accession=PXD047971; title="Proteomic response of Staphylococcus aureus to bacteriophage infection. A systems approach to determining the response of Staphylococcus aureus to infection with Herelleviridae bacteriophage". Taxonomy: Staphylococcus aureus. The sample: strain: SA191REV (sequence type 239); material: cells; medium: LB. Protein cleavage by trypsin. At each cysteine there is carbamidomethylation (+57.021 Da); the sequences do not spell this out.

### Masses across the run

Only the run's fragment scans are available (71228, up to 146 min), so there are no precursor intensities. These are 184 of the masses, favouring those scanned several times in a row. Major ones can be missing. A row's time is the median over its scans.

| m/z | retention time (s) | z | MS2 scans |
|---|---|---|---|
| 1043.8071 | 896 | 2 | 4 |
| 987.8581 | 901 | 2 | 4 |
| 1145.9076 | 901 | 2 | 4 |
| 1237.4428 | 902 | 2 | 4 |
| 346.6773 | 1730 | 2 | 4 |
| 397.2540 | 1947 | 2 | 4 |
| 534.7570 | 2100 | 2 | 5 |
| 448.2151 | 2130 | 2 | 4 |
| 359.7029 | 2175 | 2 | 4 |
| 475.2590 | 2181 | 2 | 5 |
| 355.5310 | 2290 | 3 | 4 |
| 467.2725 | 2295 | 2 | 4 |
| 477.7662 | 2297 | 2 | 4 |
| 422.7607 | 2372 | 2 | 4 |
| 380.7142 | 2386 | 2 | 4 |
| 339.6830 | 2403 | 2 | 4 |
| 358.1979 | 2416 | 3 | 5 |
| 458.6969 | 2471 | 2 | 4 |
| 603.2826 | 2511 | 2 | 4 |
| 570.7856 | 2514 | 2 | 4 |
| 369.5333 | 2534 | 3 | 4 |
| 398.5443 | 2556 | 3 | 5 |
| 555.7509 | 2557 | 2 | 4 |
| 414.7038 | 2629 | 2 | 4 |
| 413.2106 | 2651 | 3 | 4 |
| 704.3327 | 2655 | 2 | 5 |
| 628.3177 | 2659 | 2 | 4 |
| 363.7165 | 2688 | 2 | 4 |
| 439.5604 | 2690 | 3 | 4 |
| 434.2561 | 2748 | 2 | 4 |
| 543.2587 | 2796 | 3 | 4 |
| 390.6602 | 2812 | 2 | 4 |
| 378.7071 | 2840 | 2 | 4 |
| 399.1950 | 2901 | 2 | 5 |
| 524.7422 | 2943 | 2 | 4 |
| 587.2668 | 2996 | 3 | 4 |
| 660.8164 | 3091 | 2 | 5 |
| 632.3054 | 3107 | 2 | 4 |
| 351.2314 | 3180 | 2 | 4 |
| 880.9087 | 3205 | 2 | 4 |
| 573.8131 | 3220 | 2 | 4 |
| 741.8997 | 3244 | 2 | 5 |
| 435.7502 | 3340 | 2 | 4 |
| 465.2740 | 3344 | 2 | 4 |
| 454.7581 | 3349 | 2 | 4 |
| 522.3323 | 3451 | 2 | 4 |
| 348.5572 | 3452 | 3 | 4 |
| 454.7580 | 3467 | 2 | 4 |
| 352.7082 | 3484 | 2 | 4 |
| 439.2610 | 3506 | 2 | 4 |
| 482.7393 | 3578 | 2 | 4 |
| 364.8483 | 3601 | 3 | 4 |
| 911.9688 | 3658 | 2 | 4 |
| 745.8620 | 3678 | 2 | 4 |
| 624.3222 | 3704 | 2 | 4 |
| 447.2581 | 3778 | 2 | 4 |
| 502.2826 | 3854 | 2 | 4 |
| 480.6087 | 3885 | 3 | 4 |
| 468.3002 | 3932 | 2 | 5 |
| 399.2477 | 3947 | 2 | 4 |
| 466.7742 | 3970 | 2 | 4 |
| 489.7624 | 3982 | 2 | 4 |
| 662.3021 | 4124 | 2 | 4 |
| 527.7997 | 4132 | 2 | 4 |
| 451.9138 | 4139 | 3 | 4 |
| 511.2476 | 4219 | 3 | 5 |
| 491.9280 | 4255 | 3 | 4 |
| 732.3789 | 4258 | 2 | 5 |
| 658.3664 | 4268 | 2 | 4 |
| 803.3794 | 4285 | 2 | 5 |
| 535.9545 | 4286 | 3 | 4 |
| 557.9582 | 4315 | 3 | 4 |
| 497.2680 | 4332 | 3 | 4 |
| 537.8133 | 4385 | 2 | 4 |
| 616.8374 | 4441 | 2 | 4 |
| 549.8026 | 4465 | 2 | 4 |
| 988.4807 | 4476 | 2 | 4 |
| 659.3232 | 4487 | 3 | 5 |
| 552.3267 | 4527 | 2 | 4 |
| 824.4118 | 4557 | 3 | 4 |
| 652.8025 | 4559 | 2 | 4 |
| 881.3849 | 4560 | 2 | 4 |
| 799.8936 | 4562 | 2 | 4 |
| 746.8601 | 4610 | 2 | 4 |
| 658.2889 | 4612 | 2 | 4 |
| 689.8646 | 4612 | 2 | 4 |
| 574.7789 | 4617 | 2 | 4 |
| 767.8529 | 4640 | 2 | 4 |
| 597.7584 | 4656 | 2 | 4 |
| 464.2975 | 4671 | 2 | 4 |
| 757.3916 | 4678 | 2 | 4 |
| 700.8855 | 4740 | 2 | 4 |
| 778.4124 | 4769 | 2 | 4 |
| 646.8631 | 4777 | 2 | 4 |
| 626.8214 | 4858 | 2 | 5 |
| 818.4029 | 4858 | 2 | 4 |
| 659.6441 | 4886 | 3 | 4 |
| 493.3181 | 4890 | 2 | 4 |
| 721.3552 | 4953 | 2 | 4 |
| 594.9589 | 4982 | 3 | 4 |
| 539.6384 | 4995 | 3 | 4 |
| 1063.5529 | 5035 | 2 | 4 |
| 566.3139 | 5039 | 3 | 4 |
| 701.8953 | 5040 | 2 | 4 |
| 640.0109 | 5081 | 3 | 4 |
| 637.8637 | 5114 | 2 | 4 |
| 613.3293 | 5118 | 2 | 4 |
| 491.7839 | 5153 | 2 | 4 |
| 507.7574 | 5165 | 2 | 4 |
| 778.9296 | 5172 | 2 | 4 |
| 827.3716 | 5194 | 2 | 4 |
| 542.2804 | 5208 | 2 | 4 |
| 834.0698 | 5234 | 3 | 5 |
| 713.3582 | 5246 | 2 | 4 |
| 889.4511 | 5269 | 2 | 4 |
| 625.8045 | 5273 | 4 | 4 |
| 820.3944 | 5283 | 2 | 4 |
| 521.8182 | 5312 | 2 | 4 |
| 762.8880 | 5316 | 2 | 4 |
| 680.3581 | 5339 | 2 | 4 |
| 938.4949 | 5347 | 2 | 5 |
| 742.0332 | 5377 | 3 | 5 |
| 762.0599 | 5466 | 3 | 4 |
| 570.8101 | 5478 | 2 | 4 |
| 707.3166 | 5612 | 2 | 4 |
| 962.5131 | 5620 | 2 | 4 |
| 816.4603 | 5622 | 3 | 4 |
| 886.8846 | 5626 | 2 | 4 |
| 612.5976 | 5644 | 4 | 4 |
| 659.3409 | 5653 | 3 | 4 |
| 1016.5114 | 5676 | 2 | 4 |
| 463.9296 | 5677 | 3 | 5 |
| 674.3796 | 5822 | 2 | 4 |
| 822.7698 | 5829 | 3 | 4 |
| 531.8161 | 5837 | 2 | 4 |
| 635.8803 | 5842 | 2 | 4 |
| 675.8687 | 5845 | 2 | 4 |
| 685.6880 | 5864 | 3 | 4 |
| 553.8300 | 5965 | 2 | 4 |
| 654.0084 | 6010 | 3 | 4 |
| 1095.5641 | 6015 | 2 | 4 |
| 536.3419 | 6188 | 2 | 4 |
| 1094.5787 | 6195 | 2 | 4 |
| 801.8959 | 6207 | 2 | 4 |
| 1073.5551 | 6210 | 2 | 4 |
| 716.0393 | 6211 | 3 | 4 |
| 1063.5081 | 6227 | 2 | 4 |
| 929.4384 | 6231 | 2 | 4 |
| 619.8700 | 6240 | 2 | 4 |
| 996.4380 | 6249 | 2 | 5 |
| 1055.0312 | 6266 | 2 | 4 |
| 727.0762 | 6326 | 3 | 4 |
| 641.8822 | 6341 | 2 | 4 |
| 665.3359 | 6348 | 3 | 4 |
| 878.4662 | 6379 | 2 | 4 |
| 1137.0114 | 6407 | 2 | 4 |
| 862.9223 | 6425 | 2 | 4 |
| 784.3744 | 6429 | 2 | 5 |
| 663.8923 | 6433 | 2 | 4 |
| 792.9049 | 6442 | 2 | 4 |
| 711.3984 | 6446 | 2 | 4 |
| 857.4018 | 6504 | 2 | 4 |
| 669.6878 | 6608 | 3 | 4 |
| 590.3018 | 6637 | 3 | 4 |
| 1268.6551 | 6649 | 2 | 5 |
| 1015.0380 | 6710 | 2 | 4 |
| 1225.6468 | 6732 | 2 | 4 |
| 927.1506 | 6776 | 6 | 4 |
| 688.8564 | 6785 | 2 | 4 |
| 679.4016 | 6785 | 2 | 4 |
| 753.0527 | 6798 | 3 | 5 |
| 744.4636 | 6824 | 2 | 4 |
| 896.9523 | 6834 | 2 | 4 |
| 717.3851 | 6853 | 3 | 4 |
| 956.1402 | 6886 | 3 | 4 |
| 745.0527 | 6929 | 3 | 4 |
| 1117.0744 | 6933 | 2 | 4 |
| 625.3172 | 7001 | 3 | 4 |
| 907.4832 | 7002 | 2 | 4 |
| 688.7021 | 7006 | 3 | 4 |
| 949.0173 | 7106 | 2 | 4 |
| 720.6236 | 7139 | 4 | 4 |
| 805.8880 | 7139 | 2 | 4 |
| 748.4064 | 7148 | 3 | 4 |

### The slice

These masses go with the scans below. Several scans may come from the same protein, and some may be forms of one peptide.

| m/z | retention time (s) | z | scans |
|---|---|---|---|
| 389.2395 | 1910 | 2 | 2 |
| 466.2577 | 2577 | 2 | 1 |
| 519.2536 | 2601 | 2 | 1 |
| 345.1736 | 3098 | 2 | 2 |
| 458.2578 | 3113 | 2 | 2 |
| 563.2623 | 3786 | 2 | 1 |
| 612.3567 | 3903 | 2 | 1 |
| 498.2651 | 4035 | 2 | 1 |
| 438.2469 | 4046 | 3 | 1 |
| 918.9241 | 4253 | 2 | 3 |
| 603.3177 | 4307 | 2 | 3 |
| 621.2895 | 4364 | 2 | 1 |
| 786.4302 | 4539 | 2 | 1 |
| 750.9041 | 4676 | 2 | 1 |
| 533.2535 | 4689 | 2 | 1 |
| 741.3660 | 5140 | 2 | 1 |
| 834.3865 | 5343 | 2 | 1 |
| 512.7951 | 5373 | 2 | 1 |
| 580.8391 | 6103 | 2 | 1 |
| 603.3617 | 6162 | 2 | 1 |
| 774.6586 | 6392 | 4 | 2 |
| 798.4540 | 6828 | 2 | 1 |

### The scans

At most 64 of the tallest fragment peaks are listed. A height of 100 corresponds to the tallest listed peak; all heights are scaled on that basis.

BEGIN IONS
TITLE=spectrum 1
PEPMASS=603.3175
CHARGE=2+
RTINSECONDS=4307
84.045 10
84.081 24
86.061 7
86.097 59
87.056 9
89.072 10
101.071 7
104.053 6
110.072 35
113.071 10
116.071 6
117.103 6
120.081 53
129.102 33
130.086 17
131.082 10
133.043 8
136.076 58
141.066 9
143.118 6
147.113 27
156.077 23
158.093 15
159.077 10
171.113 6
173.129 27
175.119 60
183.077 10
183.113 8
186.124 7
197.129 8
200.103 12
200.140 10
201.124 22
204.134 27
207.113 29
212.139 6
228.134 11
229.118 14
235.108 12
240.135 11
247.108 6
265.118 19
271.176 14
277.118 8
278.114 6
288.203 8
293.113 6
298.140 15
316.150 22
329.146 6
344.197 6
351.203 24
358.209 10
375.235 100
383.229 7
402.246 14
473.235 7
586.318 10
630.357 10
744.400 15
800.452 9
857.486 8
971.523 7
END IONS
Matches:
* AYNLNLDNIR (99%)
Protein: Probable ergothioneine transporter EgtUBC (opuCC_1, A0A8G2I1H2)
What each peak is:
ion	m/z
y(1)	175.119
y(2)	288.203
y(3)	402.246
y(5)	630.357
y(6)	744.400
y(7)	857.486
y(8)	971.523
b(2)	235.108
y(1)-NH3	158.093
y(2)-NH3	271.176
a(2)	207.113
L/I immonium	86.097
N immonium	87.056
Y immonium	136.076

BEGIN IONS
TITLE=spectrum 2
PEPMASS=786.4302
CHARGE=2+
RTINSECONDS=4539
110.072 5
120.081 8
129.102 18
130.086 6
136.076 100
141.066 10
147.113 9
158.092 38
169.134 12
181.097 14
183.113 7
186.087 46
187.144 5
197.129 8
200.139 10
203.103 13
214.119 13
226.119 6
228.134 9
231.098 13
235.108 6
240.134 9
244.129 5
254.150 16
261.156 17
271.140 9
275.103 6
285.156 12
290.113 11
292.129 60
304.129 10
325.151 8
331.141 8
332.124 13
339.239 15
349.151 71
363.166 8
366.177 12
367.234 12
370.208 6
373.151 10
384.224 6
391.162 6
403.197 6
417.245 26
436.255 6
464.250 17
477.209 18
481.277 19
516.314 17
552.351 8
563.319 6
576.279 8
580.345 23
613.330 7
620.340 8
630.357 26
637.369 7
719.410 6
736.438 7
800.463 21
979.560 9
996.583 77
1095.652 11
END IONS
Matches:
* NAYQVPVGINVGVNK (99%)
Protein: Dihydroorotate dehydrogenase (quinone) (pyrD, A0AAE8PB15)
What each peak is:
ion	m/z
y(1)	147.113
y(2)	261.156
y(4)	417.245
y(5)	516.314
y(6)	630.357
y(8)	800.463
y(10)	996.583
y(11)	1095.652
b(2)	186.087
b(3)	349.151
b(4)	477.209
b(5)	576.279
y(1)-H2O	129.102
y(1)-NH3	130.086
y(2)-NH3	244.129
y(6)-NH3	613.330
y(10)-NH3	979.560
b(3)-H2O	331.141
b(3)-NH3	332.124
a(2)	158.092
int. VP-CO	169.134
int. VP	197.129
int. QV-CO	200.139
int. NV	214.119
int. QV	228.134
int. AY	235.108
int. PVG	254.150
int. NVG	271.140
int. GIN	285.156
int. YQ	292.129
int. AYQ	363.166
int. PVGI	367.234
int. NVGV	370.208
int. VGIN	384.224
int. PVGIN	481.277
int. PVGINV	580.345
Y immonium	136.076

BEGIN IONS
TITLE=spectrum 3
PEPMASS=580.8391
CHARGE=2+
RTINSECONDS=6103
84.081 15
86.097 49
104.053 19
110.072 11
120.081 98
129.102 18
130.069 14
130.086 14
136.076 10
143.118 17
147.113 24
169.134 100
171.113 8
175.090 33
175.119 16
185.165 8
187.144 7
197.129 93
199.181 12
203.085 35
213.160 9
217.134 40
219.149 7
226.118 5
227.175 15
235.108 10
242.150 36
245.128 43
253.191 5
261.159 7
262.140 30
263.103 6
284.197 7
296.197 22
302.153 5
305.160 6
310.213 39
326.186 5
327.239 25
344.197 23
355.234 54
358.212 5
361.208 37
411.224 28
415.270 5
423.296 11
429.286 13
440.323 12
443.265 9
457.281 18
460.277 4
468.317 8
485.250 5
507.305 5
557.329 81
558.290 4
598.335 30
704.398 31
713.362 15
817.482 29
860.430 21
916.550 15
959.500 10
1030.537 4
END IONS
Matches:
* FPVLFPVVDK (99%)
Protein: Dihydroorotate dehydrogenase (quinone) (pyrD, A0AAE8PB15)
What each peak is:
ion	m/z
y(1)	147.113
y(2)	262.140
y(3)	361.208
y(4)	460.277
y(5)	557.329
y(6)	704.398
y(7)	817.482
y(8)	916.550
y(9)++	507.305
b(2)	245.128
b(3)	344.197
b(4)	457.281
y(1)-H2O	129.102
y(1)-NH3	130.086
b(3)-H2O	326.186
a(2)	217.134
a(4)	429.286
int. PVV	296.197
int. PVL	310.213
int. LFP	358.212
int. PVVD	411.224
int. FPVV	443.265
K-NH3 immonium	84.081
L/I immonium	86.097
F immonium	120.081
Probably co-isolated: MAVFDLYFR, charge 2, m/z 581.29; its peaks: y(1) 175.119, b(2) 203.085, b(3) 302.153, y(3) 485.250, y(4) 598.335, y(5) 713.362, y(6) 860.430, y(7) 959.500, y(8) 1030.537

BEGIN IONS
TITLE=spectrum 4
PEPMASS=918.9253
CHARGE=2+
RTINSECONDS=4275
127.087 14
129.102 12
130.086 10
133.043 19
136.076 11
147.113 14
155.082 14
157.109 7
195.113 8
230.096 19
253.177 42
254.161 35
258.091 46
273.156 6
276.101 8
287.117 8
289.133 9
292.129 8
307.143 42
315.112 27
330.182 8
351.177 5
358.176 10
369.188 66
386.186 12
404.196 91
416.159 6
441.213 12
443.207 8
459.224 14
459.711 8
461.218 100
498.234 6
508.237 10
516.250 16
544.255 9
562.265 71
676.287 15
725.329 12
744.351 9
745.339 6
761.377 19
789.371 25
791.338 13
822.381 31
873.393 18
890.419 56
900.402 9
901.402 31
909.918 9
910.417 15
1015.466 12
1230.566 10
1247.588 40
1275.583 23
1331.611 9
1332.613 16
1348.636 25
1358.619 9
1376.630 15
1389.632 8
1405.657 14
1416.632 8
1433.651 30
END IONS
Matches: unidentified

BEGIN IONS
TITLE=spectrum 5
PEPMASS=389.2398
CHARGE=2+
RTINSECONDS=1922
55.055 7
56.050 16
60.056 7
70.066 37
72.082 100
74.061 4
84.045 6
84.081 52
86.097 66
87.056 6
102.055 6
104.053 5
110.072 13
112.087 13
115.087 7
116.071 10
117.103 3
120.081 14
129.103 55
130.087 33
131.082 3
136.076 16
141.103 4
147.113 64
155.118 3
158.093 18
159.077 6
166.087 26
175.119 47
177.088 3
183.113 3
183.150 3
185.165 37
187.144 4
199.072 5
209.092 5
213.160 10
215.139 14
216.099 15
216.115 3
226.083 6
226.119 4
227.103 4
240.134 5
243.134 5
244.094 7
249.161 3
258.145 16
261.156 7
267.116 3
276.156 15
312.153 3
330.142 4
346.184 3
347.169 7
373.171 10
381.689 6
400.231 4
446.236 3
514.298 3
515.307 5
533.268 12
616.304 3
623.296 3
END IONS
Matches: no reliable match

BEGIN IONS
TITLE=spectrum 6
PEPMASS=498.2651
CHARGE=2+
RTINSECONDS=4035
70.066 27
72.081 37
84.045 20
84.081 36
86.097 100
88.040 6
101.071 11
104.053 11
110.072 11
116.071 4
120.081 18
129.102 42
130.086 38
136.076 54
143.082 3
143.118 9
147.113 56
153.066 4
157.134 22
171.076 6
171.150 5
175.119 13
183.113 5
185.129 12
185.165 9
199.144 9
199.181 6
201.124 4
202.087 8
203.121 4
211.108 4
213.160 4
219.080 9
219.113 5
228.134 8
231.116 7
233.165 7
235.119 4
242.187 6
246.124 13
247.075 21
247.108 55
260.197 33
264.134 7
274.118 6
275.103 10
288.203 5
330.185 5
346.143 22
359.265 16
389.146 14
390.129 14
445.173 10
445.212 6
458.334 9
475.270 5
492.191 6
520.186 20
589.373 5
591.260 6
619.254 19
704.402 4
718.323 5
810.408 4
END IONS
Matches:
* QYDMVVLK (99%)
Protein: Probable ergothioneine transporter EgtUBC (opuCC_1, A0A8G2I1H2)
What each peak is:
ion	m/z
y(1)	147.113
y(2)	260.197
y(3)	359.265
y(4)	458.334
y(5)	589.373
y(6)	704.402
y(1)-H2O	129.102
y(1)-NH3	130.086
y(2)-H2O	242.187
b(2)-H2O	274.118
b(2)-NH3	275.103
b(3)-H2O	389.146
b(3)-NH3	390.129
b(4)-H2O	520.186
b(5)-H2O	619.254
b(6)-H2O	718.323
a(1)	101.071
a(2)	264.134
int. VV-CO	171.150
int. VL-CO	185.165
int. VV	199.144
int. MV-CO	203.121
int. VL	213.160
int. DM-CO	219.080
int. MV	231.116
int. DM	247.075
int. MVV	330.185
int. DMV	346.143
int. DMVV	445.212
V immonium	72.081
Q-NH3 immonium	84.045
K-NH3 immonium	84.081
L/I immonium	86.097
D immonium	88.040
M immonium	104.053
Y immonium	136.076

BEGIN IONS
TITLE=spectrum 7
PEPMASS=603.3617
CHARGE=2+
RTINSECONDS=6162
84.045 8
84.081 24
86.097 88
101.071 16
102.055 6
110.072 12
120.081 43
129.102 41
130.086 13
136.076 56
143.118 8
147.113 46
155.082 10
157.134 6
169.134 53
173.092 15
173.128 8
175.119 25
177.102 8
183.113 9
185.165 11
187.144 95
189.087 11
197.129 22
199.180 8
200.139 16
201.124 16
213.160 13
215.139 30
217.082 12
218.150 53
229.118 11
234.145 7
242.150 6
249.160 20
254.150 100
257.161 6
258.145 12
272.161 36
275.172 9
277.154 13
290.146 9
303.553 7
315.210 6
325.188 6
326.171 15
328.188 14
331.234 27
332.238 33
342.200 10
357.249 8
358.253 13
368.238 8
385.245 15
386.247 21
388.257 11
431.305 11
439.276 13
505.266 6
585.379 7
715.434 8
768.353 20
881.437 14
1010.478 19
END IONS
Matches:
* TLYLLDVLQK (99%)
Protein: DNA repair protein RecO (recO, P65985)
What each peak is:
ion	m/z
y(1)	147.113
y(2)	275.172
y(3)	388.257
y(6)	715.434
b(2)	215.139
y(1)-H2O	129.102
y(1)-NH3	130.086
y(2)-H2O	257.161
y(2)-NH3	258.145
b(2)-H2O	197.129
a(2)	187.144
int. LDV	328.188
int. LLD	342.200
int. YLLD	505.266
Q-NH3 immonium	84.045
K-NH3 immonium	84.081
L/I immonium	86.097
Q immonium	101.071
Y immonium	136.076

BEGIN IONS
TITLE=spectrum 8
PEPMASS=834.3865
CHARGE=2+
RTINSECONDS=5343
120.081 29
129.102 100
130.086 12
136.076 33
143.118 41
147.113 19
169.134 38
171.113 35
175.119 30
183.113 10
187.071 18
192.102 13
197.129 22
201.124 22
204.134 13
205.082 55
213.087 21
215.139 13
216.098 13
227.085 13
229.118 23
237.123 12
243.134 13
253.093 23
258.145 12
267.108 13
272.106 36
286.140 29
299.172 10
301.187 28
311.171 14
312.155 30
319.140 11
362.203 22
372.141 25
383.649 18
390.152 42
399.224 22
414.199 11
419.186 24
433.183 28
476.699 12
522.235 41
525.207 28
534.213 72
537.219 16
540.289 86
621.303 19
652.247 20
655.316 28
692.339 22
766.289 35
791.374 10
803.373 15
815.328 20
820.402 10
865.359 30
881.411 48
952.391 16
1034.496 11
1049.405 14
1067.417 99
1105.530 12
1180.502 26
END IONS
Matches:
* DHHFDNVSDIIGLDA (99%)
Protein: Dihydroorotate dehydrogenase (quinone) (pyrD, A0AAE8PB15)
What each peak is:
ion	m/z
y(2)	205.082
b(2)	253.093
b(3)	390.152
b(4)	537.219
b(5)	652.247
b(6)	766.289
b(7)	865.359
b(7)++	433.183
b(8)	952.391
b(8)++	476.699
b(9)	1067.417
b(9)++	534.213
b(10)	1180.502
y(2)-H2O	187.071
b(3)-H2O	372.141
b(9)-H2O	1049.405
b(9)-H2O++	525.207
int. GLD	286.140
int. DIIG	399.224
F immonium	120.081

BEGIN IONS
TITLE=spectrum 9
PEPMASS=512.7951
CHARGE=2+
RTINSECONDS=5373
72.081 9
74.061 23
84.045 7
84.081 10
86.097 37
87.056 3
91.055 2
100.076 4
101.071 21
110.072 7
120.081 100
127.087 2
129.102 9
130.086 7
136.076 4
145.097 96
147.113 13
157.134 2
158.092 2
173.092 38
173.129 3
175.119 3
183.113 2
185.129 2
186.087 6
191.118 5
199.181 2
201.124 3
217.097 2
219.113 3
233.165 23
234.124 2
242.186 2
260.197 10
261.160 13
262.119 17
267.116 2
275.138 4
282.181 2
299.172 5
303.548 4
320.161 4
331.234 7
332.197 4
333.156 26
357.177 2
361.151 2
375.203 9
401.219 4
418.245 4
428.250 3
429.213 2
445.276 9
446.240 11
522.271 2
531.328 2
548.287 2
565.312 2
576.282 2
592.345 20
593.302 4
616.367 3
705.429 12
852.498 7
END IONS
Matches:
* TAFLFNALK (99%)
Protein: Probable ergothioneine transporter EgtUBC (opuCC_1, A0A8G2I1H2)
What each peak is:
ion	m/z
y(1)	147.113
y(2)	260.197
y(3)	331.234
y(4)	445.276
y(5)	592.345
y(6)	705.429
y(7)	852.498
b(2)	173.092
b(3)	320.161
y(1)-H2O	129.102
y(1)-NH3	130.086
y(2)-H2O	242.186
y(4)-NH3	428.250
a(1)	74.061
a(2)	145.097
int. AL-CO	157.134
int. NA-CO	158.092
int. AL	185.129
int. NA	186.087
int. AF-CO	191.118
int. AF	219.113
int. FL-CO	233.165
int. FN-CO	234.124
int. FL	261.160
int. FN	262.119
int. NAL	299.172
int. AFL	332.197
int. FNA	333.156
int. LFN	375.203
int. LFNA	446.240
int. FLFN	522.271
K-NH3 immonium	84.081
L/I immonium	86.097
N immonium	87.056
F immonium	120.081

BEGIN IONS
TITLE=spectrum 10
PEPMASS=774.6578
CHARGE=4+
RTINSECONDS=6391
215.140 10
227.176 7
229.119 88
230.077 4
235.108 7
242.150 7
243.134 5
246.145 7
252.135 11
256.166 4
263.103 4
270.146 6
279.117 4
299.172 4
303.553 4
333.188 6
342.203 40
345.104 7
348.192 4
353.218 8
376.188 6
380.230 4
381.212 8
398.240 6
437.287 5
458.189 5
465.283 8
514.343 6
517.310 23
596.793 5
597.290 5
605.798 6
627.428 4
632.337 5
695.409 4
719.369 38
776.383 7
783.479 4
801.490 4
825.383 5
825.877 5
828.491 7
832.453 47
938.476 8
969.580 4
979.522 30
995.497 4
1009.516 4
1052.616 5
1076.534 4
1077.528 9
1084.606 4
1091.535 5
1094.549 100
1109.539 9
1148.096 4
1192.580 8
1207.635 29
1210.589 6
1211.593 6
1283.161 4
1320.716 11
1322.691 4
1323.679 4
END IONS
Matches: no peptide assigned

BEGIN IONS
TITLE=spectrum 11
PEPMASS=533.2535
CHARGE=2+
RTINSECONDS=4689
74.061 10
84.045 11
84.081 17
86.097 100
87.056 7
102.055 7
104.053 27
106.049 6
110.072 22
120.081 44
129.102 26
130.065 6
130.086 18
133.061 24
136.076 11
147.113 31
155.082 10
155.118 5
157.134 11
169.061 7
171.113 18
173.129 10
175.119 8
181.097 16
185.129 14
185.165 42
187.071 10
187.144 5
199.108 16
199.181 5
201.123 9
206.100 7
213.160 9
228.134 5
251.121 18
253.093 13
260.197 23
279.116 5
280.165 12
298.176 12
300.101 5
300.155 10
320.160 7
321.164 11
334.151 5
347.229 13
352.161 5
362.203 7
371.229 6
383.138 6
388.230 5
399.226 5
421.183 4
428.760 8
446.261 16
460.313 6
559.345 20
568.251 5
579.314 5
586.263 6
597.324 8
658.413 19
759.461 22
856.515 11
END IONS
Matches:
* HDVSFFTVN (55%)
Protein: Dihydroorotate dehydrogenase (quinone) (pyrD, A0AAE8PB15), if the peptide is right
What each peak is:
ion	m/z
y(1)	133.061
b(2)	253.093
b(3)	352.161
b(5)	586.263
b(3)-H2O	334.151
b(4)-H2O	421.183
b(5)-H2O	568.251
T immonium	74.061
N immonium	87.056
H immonium	110.072
F immonium	120.081

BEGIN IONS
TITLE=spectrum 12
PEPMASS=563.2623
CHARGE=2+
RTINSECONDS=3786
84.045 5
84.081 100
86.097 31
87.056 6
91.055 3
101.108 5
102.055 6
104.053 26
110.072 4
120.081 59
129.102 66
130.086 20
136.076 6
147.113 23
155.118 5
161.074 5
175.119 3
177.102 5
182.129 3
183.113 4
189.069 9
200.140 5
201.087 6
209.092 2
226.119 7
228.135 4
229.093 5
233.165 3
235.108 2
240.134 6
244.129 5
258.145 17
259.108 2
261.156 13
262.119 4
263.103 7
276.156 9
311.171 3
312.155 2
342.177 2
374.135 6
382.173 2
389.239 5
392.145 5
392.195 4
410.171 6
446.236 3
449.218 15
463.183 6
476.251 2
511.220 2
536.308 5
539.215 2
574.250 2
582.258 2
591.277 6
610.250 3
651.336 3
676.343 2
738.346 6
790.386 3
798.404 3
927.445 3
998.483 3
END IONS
Matches:
* MGFNNIGMNK (99%)
Protein: Dihydroorotate dehydrogenase (quinone) (pyrD, A0AAE8PB15)
What each peak is:
ion	m/z
y(1)	147.113
y(2)	261.156
y(3)	392.195
y(4)	449.218
y(6)	676.343
y(7)	790.386
b(2)	189.069
y(1)-H2O	129.102
y(1)-NH3	130.086
y(2)-NH3	244.129
a(2)	161.074
int. NNI	342.177
K-NH3 immonium	84.081
L/I immonium	86.097
N immonium	87.056
K immonium	101.108
M immonium	104.053
F immonium	120.081
Probably co-isolated: KAEFDFIEK, charge 2, m/z 563.79; its peaks: b(2) 200.140, y(2) 276.156, y(3) 389.239, b(4) 476.251, y(4) 536.308, b(5) 591.277, y(5) 651.336, b(6) 738.346, y(6) 798.404, y(7) 927.445, y(8) 998.483

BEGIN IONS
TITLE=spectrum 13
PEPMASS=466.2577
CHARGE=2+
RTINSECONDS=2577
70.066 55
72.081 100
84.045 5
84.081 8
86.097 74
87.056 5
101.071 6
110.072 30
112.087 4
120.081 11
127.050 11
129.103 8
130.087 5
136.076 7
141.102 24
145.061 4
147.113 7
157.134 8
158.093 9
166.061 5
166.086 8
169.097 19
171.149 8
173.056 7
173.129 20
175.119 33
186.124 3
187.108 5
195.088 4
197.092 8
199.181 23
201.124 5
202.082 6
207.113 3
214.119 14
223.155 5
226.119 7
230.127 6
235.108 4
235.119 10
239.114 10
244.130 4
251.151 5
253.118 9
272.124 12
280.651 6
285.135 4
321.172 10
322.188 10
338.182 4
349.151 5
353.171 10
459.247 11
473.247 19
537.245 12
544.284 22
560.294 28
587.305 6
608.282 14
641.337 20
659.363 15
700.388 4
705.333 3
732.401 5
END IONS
Matches:
* LIPAGTGM(ox)R (90%)
Protein: DNA-directed RNA polymerase subunit beta' (rpoC, P60284)
What each peak is:
ion	m/z
y(1)	175.119
y(5)	537.245
y(6)	608.282
y(7)	705.333
y(7)++	353.171
y(1)-NH3	158.093
y(5)-CH4SO	473.247
y(6)-CH4SO	544.284
y(7)-CH4SO	641.337
y(7)-CH4SO++	321.172
a(2)	199.181
int. PAG	226.119
P immonium	70.066
L/I immonium	86.097
R-NH3 immonium	112.087

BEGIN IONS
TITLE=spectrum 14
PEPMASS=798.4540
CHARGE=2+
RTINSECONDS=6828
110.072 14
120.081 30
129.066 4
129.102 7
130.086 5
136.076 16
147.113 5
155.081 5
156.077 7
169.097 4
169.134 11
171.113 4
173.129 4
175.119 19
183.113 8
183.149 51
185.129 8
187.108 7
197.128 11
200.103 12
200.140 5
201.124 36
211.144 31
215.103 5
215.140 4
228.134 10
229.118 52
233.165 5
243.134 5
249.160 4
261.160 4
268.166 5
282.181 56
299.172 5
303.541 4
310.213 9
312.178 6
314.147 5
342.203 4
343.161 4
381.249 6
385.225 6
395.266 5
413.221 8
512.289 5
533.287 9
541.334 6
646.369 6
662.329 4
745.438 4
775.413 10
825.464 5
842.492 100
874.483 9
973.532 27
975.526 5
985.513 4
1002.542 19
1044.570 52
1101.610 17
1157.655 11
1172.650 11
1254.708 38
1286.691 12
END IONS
Matches:
* VELPIAMPVIMAGVR (99%)
Protein: Probable ergothioneine transporter EgtUBC (opuCC_1, A0A8G2I1H2)
What each peak is:
ion	m/z
y(1)	175.119
y(5)	533.287
y(6)	646.369
y(7)	745.438
y(8)	842.492
y(9)	973.532
y(10)	1044.570
y(11)	1157.655
y(12)	1254.708
b(2)	229.118
b(3)	342.203
y(8)-NH3	825.464
a(2)	201.124
int. AG	129.066
int. PV-CO	169.134
int. LP-CO	183.149
int. IA	185.129
int. PV	197.128
int. LP	211.144
int. EL-CO	215.140
int. AGV	228.134
int. EL	243.134
int. PIA	282.181
int. PVI	310.213
int. LPIA	395.266
int. PIAM	413.221
int. PVIMA	512.289

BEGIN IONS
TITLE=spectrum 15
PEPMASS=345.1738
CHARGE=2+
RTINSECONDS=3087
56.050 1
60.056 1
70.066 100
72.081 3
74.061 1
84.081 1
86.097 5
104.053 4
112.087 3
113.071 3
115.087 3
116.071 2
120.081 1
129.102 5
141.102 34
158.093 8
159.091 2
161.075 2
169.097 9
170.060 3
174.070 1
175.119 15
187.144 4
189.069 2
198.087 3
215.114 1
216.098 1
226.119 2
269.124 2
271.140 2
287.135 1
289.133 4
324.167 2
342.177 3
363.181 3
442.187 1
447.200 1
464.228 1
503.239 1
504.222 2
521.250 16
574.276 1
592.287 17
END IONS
Matches:
* PAGTGMR (99%)
Protein: DNA-directed RNA polymerase subunit beta' (rpoC, P60284)
What each peak is:
ion	m/z
y(1)	175.119
y(3)	363.181
y(4)	464.228
y(5)	521.250
y(6)	592.287
b(2)	169.097
b(3)	226.119
y(1)-NH3	158.093
y(2)-NH3	289.133
y(4)-NH3	447.200
y(5)-H2O	503.239
y(5)-NH3	504.222
y(6)-H2O	574.276
a(2)	141.102
int. GM-CO	161.075
int. GM	189.069
int. GTG-H2O	198.087
int. GTG	216.098
int. AGTG	287.135
P immonium	70.066
T immonium	74.061
M immonium	104.053
R-NH3 immonium	112.087

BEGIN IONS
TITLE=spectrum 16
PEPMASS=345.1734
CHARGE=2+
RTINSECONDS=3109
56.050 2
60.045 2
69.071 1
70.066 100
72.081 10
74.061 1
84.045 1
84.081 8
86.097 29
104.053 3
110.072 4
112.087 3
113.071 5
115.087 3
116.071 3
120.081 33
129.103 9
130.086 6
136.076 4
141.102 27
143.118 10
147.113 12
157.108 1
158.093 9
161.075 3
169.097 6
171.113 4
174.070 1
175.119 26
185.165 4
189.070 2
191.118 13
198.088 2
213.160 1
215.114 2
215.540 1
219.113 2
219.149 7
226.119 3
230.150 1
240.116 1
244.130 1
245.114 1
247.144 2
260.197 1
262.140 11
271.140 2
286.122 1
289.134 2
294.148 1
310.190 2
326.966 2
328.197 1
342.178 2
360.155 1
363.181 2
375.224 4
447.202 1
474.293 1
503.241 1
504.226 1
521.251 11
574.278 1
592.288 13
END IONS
The same precursor as scan 15 and at about the same time. Recurring here: scan 15's b(2), b(3), y(1), y(3), y(5) and y(6).
Matches:
* PAGTGMR (95%)
Protein: DNA-directed RNA polymerase subunit beta' (rpoC, P60284)
What each peak is:
ion	m/z
y(1)	175.119
y(3)	363.181
y(5)	521.251
y(6)	592.288
b(2)	169.097
b(3)	226.119
y(1)-H2O	157.108
y(1)-NH3	158.093
y(2)-NH3	289.134
y(4)-NH3	447.202
y(5)-H2O	503.241
y(5)-NH3	504.226
y(6)-H2O	574.278
a(2)	141.102
int. GM-CO	161.075
int. GM	189.070
P immonium	70.066
T immonium	74.061
M immonium	104.053
R-NH3 immonium	112.087

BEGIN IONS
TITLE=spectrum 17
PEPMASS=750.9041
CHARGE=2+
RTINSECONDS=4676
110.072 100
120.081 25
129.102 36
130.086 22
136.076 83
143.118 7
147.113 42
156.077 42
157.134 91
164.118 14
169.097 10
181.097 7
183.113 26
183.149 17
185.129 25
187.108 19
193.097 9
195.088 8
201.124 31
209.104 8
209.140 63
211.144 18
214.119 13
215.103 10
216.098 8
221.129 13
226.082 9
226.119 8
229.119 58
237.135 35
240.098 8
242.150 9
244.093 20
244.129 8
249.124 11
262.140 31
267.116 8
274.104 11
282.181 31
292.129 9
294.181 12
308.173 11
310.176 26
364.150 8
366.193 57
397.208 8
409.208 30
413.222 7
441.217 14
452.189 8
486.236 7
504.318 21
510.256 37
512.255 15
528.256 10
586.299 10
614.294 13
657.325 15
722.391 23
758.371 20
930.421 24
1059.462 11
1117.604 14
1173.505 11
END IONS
Matches:
* HVFPPYQGAPLFK (90%)
Protein: Probable ergothioneine transporter EgtUBC (opuCC_1, A0A8G2I1H2)
What each peak is:
ion	m/z
y(1)	147.113
y(2)	294.181
y(4)	504.318
y(10)	1117.604
b(2)	237.135
y(1)-H2O	129.102
y(1)-NH3	130.086
b(3)-H2O	366.193
a(2)	209.140
int. GAP	226.119
int. APL	282.181
int. PPYQ	486.236
int. PPYQGA	614.294
H immonium	110.072
F immonium	120.081
Y immonium	136.076
Probably co-isolated: LDVNEGDTFTFDK, charge 2, m/z 750.84; its peaks: b(2) 229.119, y(2) 262.140, y(3) 409.208, y(4) 510.256, y(5) 657.325, y(6) 758.371, y(8) 930.421, y(9) 1059.462, y(10) 1173.505

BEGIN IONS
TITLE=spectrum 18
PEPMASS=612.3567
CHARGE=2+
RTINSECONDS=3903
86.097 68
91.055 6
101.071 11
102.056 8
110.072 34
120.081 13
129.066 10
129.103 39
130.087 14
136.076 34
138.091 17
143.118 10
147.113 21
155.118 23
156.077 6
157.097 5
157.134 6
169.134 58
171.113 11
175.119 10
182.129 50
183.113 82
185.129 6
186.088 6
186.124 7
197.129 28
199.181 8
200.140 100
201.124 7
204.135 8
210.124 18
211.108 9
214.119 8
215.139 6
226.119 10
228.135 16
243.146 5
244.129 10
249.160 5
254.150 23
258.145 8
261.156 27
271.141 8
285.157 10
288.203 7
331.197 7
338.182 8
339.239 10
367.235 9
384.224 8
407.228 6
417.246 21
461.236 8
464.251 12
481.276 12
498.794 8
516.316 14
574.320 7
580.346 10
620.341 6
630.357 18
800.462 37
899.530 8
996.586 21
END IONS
Compared with scan 2, this peptide measures about 348.15 Da lighter. Shared peaks include scan 2's y(1), y(2), y(4), y(5), y(6), y(8) and y(10). Shifted by that mass: scan 2's b(5) to 228.135 (b(2) here).
Matches:
* QVPVGINVGVNK (99%)
Protein: Dihydroorotate dehydrogenase (quinone) (pyrD, A0AAE8PB15)
What each peak is:
ion	m/z
y(1)	147.113
y(2)	261.156
y(4)	417.246
y(5)	516.316
y(6)	630.357
y(8)	800.462
y(9)	899.530
y(10)	996.586
y(10)++	498.794
b(2)	228.135
b(5)	481.276
y(1)-H2O	129.103
y(1)-NH3	130.087
y(2)-H2O	243.146
y(2)-NH3	244.129
b(2)-H2O	210.124
b(2)-NH3	211.108
b(4)-NH3	407.228
b(5)-NH3	464.251
a(1)	101.071
a(2)	200.140
int. GI-CO	143.118
int. VG	157.097
int. VP-CO	169.134
int. GI	171.113
int. NV-CO	186.124
int. VP	197.129
int. NV	214.119
int. PVG	254.150
int. NVG	271.141
int. GIN	285.157
int. PVGI	367.235
int. VGIN	384.224
int. PVGINV	580.346
L/I immonium	86.097

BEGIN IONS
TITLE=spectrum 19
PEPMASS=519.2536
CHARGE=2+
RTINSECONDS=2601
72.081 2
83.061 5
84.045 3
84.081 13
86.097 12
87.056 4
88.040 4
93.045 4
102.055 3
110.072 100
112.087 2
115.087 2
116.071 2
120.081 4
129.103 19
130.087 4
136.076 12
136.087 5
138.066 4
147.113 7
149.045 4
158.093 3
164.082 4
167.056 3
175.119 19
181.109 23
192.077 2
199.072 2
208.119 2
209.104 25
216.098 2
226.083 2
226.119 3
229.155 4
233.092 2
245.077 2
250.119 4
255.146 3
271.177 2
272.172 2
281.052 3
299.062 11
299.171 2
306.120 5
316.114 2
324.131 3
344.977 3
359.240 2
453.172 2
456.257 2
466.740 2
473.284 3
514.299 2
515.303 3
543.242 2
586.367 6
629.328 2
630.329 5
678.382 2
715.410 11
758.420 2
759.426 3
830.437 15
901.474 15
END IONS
Matches:
* NEDPYTVAK selected as M+1 (40%)
Protein: Probable ergothioneine transporter EgtUBC (opuCC_1, A0A8G2I1H2), if the peptide is right
What each peak is:
ion	m/z
y(1)	147.113
y(6)	678.382
y(1)-H2O	129.103
y(1)-NH3	130.087
b(2)-H2O	226.083
a(1)	87.056
a(2)	216.098
V immonium	72.081
E-H2O immonium	84.045
K-NH3 immonium	84.081
D immonium	88.040
E immonium	102.055
Y immonium	136.076

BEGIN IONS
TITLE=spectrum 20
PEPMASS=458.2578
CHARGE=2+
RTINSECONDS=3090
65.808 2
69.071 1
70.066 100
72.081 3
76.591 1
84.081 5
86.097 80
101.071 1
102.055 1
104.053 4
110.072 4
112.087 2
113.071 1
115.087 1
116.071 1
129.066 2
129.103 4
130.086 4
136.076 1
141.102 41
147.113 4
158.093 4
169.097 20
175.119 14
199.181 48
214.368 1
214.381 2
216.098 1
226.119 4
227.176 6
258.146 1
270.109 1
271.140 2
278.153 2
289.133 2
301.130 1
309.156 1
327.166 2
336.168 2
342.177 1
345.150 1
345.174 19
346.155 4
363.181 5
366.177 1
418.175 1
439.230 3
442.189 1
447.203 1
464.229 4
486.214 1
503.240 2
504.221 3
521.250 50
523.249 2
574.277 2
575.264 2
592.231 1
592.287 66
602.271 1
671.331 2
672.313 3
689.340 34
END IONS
Relative to scan 13, the neutral mass is about 16.00 Da lighter. Recurring here: that scan's y(1). Moved by the same mass, divided by the ion's charge: scan 13's y(5) to 521.250, y(6) to 592.287, y(7) to 689.340, y(7)++ to 345.174.
Matches:
* LIPAGTGMR (99%)
Protein: DNA-directed RNA polymerase subunit beta' (rpoC, P60284)
What each peak is:
ion	m/z
y(1)	175.119
y(3)	363.181
y(4)	464.229
y(5)	521.250
y(6)	592.287
y(7)	689.340
y(7)++	345.174
b(2)	227.176
y(1)-NH3	158.093
y(2)-NH3	289.133
y(3)-NH3	346.155
y(4)-NH3	447.203
y(5)-H2O	503.240
y(5)-NH3	504.221
y(6)-H2O	574.277
y(6)-NH3	575.264
y(7)-H2O	671.331
y(7)-NH3	672.313
y(7)-H2O++	336.168
a(2)	199.181
int. AG-CO	101.071
int. AG	129.066
int. PA-CO	141.102
int. PA	169.097
int. GTG	216.098
int. PAG	226.119
int. PAGT	327.166
P immonium	70.066
L/I immonium	86.097
M immonium	104.053
R-NH3 immonium	112.087

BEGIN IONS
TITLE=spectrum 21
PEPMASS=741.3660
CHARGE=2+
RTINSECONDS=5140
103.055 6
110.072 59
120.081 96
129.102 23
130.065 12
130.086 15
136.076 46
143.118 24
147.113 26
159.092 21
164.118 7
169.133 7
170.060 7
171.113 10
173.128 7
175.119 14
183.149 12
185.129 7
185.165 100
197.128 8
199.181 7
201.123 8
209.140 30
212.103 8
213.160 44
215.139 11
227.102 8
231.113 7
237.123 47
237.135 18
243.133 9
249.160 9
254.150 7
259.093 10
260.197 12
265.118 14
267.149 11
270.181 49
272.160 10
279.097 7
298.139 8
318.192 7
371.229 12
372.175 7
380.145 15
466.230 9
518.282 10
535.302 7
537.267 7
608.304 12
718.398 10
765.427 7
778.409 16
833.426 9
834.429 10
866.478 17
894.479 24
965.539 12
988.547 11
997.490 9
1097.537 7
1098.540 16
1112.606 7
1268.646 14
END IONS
Matches:
* TYDNPIGLAAGFDK (98%)
Protein: Dihydroorotate dehydrogenase (quinone) (pyrD, A0AAE8PB15)
What each peak is:
ion	m/z
y(1)	147.113
y(4)	466.230
y(5)	537.267
y(6)	608.304
y(8)	778.409
y(10)	988.547
b(2)	265.118
b(3)	380.145
y(1)-H2O	129.102
y(1)-NH3	130.086
a(2)	237.123
F immonium	120.081
Y immonium	136.076

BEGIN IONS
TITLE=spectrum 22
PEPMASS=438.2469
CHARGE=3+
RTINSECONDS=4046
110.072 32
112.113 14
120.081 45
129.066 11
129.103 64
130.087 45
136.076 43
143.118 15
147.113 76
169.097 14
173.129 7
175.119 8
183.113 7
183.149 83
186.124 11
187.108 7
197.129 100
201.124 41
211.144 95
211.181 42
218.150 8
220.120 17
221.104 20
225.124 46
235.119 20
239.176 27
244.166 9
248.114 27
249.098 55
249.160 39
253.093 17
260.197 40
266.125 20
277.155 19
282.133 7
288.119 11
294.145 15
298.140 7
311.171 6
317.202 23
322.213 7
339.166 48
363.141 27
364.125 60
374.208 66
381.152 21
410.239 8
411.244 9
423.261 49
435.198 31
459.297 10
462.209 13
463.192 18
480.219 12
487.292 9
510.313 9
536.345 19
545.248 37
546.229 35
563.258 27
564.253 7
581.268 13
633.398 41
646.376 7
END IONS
Matches:
* QHDVTVPIYLK (99%)
Protein: Dihydroorotate dehydrogenase (quinone) (pyrD, A0AAE8PB15)
What each peak is:
ion	m/z
y(1)	147.113
y(2)	260.197
y(3)	423.261
y(4)	536.345
y(5)	633.398
y(5)++	317.202
b(2)	266.125
b(3)	381.152
b(4)	480.219
b(5)	581.268
y(1)-H2O	129.103
y(1)-NH3	130.087
b(2)-H2O	248.114
b(2)-NH3	249.098
b(3)-H2O	363.141
b(3)-NH3	364.125
b(4)-H2O	462.209
b(4)-NH3	463.192
b(5)-H2O	563.258
b(5)-H2O++	282.133
int. PIY	374.208
int. PIYL	487.292
H immonium	110.072
Y immonium	136.076

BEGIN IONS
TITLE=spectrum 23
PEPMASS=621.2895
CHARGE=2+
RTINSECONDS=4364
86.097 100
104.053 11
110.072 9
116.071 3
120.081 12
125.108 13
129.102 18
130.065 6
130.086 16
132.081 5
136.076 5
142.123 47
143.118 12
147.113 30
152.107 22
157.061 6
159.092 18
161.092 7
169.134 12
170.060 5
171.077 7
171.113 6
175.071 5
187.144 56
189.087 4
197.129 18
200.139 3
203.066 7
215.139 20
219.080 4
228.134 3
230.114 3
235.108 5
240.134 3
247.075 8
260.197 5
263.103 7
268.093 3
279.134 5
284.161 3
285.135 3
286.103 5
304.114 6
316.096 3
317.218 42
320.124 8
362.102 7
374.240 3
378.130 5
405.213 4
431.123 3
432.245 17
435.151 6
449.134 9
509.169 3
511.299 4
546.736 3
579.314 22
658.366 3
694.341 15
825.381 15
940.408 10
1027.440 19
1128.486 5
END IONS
Matches:
* LTSDMDFDGLK (99%)
Protein: Dihydroorotate dehydrogenase (quinone) (pyrD, A0AAE8PB15)
What each peak is:
ion	m/z
y(1)	147.113
y(2)	260.197
y(3)	317.218
y(4)	432.245
y(5)	579.314
y(6)	694.341
y(7)	825.381
y(8)	940.408
y(9)	1027.440
y(10)	1128.486
b(2)	215.139
y(1)-H2O	129.102
y(1)-NH3	130.086
b(2)-H2O	197.129
b(3)-H2O	284.161
a(2)	187.144
int. GL-CO	143.118
int. TS-CO	161.092
int. TS-H2O	171.077
int. GL	171.113
int. SD-CO	175.071
int. TS	189.087
int. SD	203.066
int. DM-CO	219.080
int. DF-CO	235.108
int. DM	247.075
int. DF	263.103
int. TSD-H2O	286.103
int. TSD	304.114
int. FDG	320.124
int. DMD	362.102
int. DFD	378.130
int. TSDM	435.151
int. SDMD	449.134
int. DMDF	509.169
L/I immonium	86.097
M immonium	104.053
F immonium	120.081

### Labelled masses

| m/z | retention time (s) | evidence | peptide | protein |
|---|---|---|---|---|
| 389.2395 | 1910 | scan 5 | no label | - |
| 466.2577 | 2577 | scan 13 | LIPAGTGM(ox)R | rpoC |
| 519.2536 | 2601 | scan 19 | NEDPYTVAK selected as M+1 (only a guess) | Probable ergothioneine transporter EgtUBC (A0A8G2I1H2), if the peptide is right |
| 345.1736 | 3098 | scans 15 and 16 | PAGTGMR | rpoC |
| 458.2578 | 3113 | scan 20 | LIPAGTGMR | rpoC |
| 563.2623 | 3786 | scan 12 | MGFNNIGMNK | pyrD |
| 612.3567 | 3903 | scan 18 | QVPVGINVGVNK | pyrD |
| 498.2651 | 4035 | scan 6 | QYDMVVLK | Probable ergothioneine transporter EgtUBC (A0A8G2I1H2) |
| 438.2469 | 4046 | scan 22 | QHDVTVPIYLK | pyrD |
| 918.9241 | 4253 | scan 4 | no label | - |
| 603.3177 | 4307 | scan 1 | AYNLNLDNIR | Probable ergothioneine transporter EgtUBC (A0A8G2I1H2) |
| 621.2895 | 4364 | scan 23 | LTSDMDFDGLK | pyrD |
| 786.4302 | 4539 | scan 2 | NAYQVPVGINVGVNK | pyrD |
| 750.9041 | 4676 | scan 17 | HVFPPYQGAPLFK | Probable ergothioneine transporter EgtUBC (A0A8G2I1H2) |
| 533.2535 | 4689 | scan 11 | HDVSFFTVN (uncertain) | pyrD, if the peptide is right |
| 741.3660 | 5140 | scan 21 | TYDNPIGLAAGFDK | pyrD |
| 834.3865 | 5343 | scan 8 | DHHFDNVSDIIGLDA | pyrD |
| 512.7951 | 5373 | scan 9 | TAFLFNALK | Probable ergothioneine transporter EgtUBC (A0A8G2I1H2) |
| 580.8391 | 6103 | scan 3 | FPVLFPVVDK | pyrD |
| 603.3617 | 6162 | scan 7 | TLYLLDVLQK | recO |
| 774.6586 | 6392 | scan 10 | no label | - |
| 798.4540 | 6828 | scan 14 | VELPIAMPVIMAGVR | Probable ergothioneine transporter EgtUBC (A0A8G2I1H2) |

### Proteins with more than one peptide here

- Scans 1, 6, 9, 14 and 17: 5 peptides of Probable ergothioneine transporter EgtUBC (opuCC_1, A0A8G2I1H2). These scans cover residues 129-143, 274-282, 387-396, 426-433 and 437-449 of its 504 residues. Scan 19 may belong here too.
- Scans 2, 3, 8, 12, 18, 21, 22 and 23: 8 peptides of Dihydroorotate dehydrogenase (quinone) (pyrD, A0AAE8PB15). These scans cover residues 31-40, 57-70, 117-126, 134-148, 207-228 and 340-354 of its 354 residues. Scan 11 may belong here too.
- Scans 13, 15, 16 and 20: 2 peptides of DNA-directed RNA polymerase subunit beta' (rpoC, P60284). These scans cover residues 1174-1182 of its 1207 residues.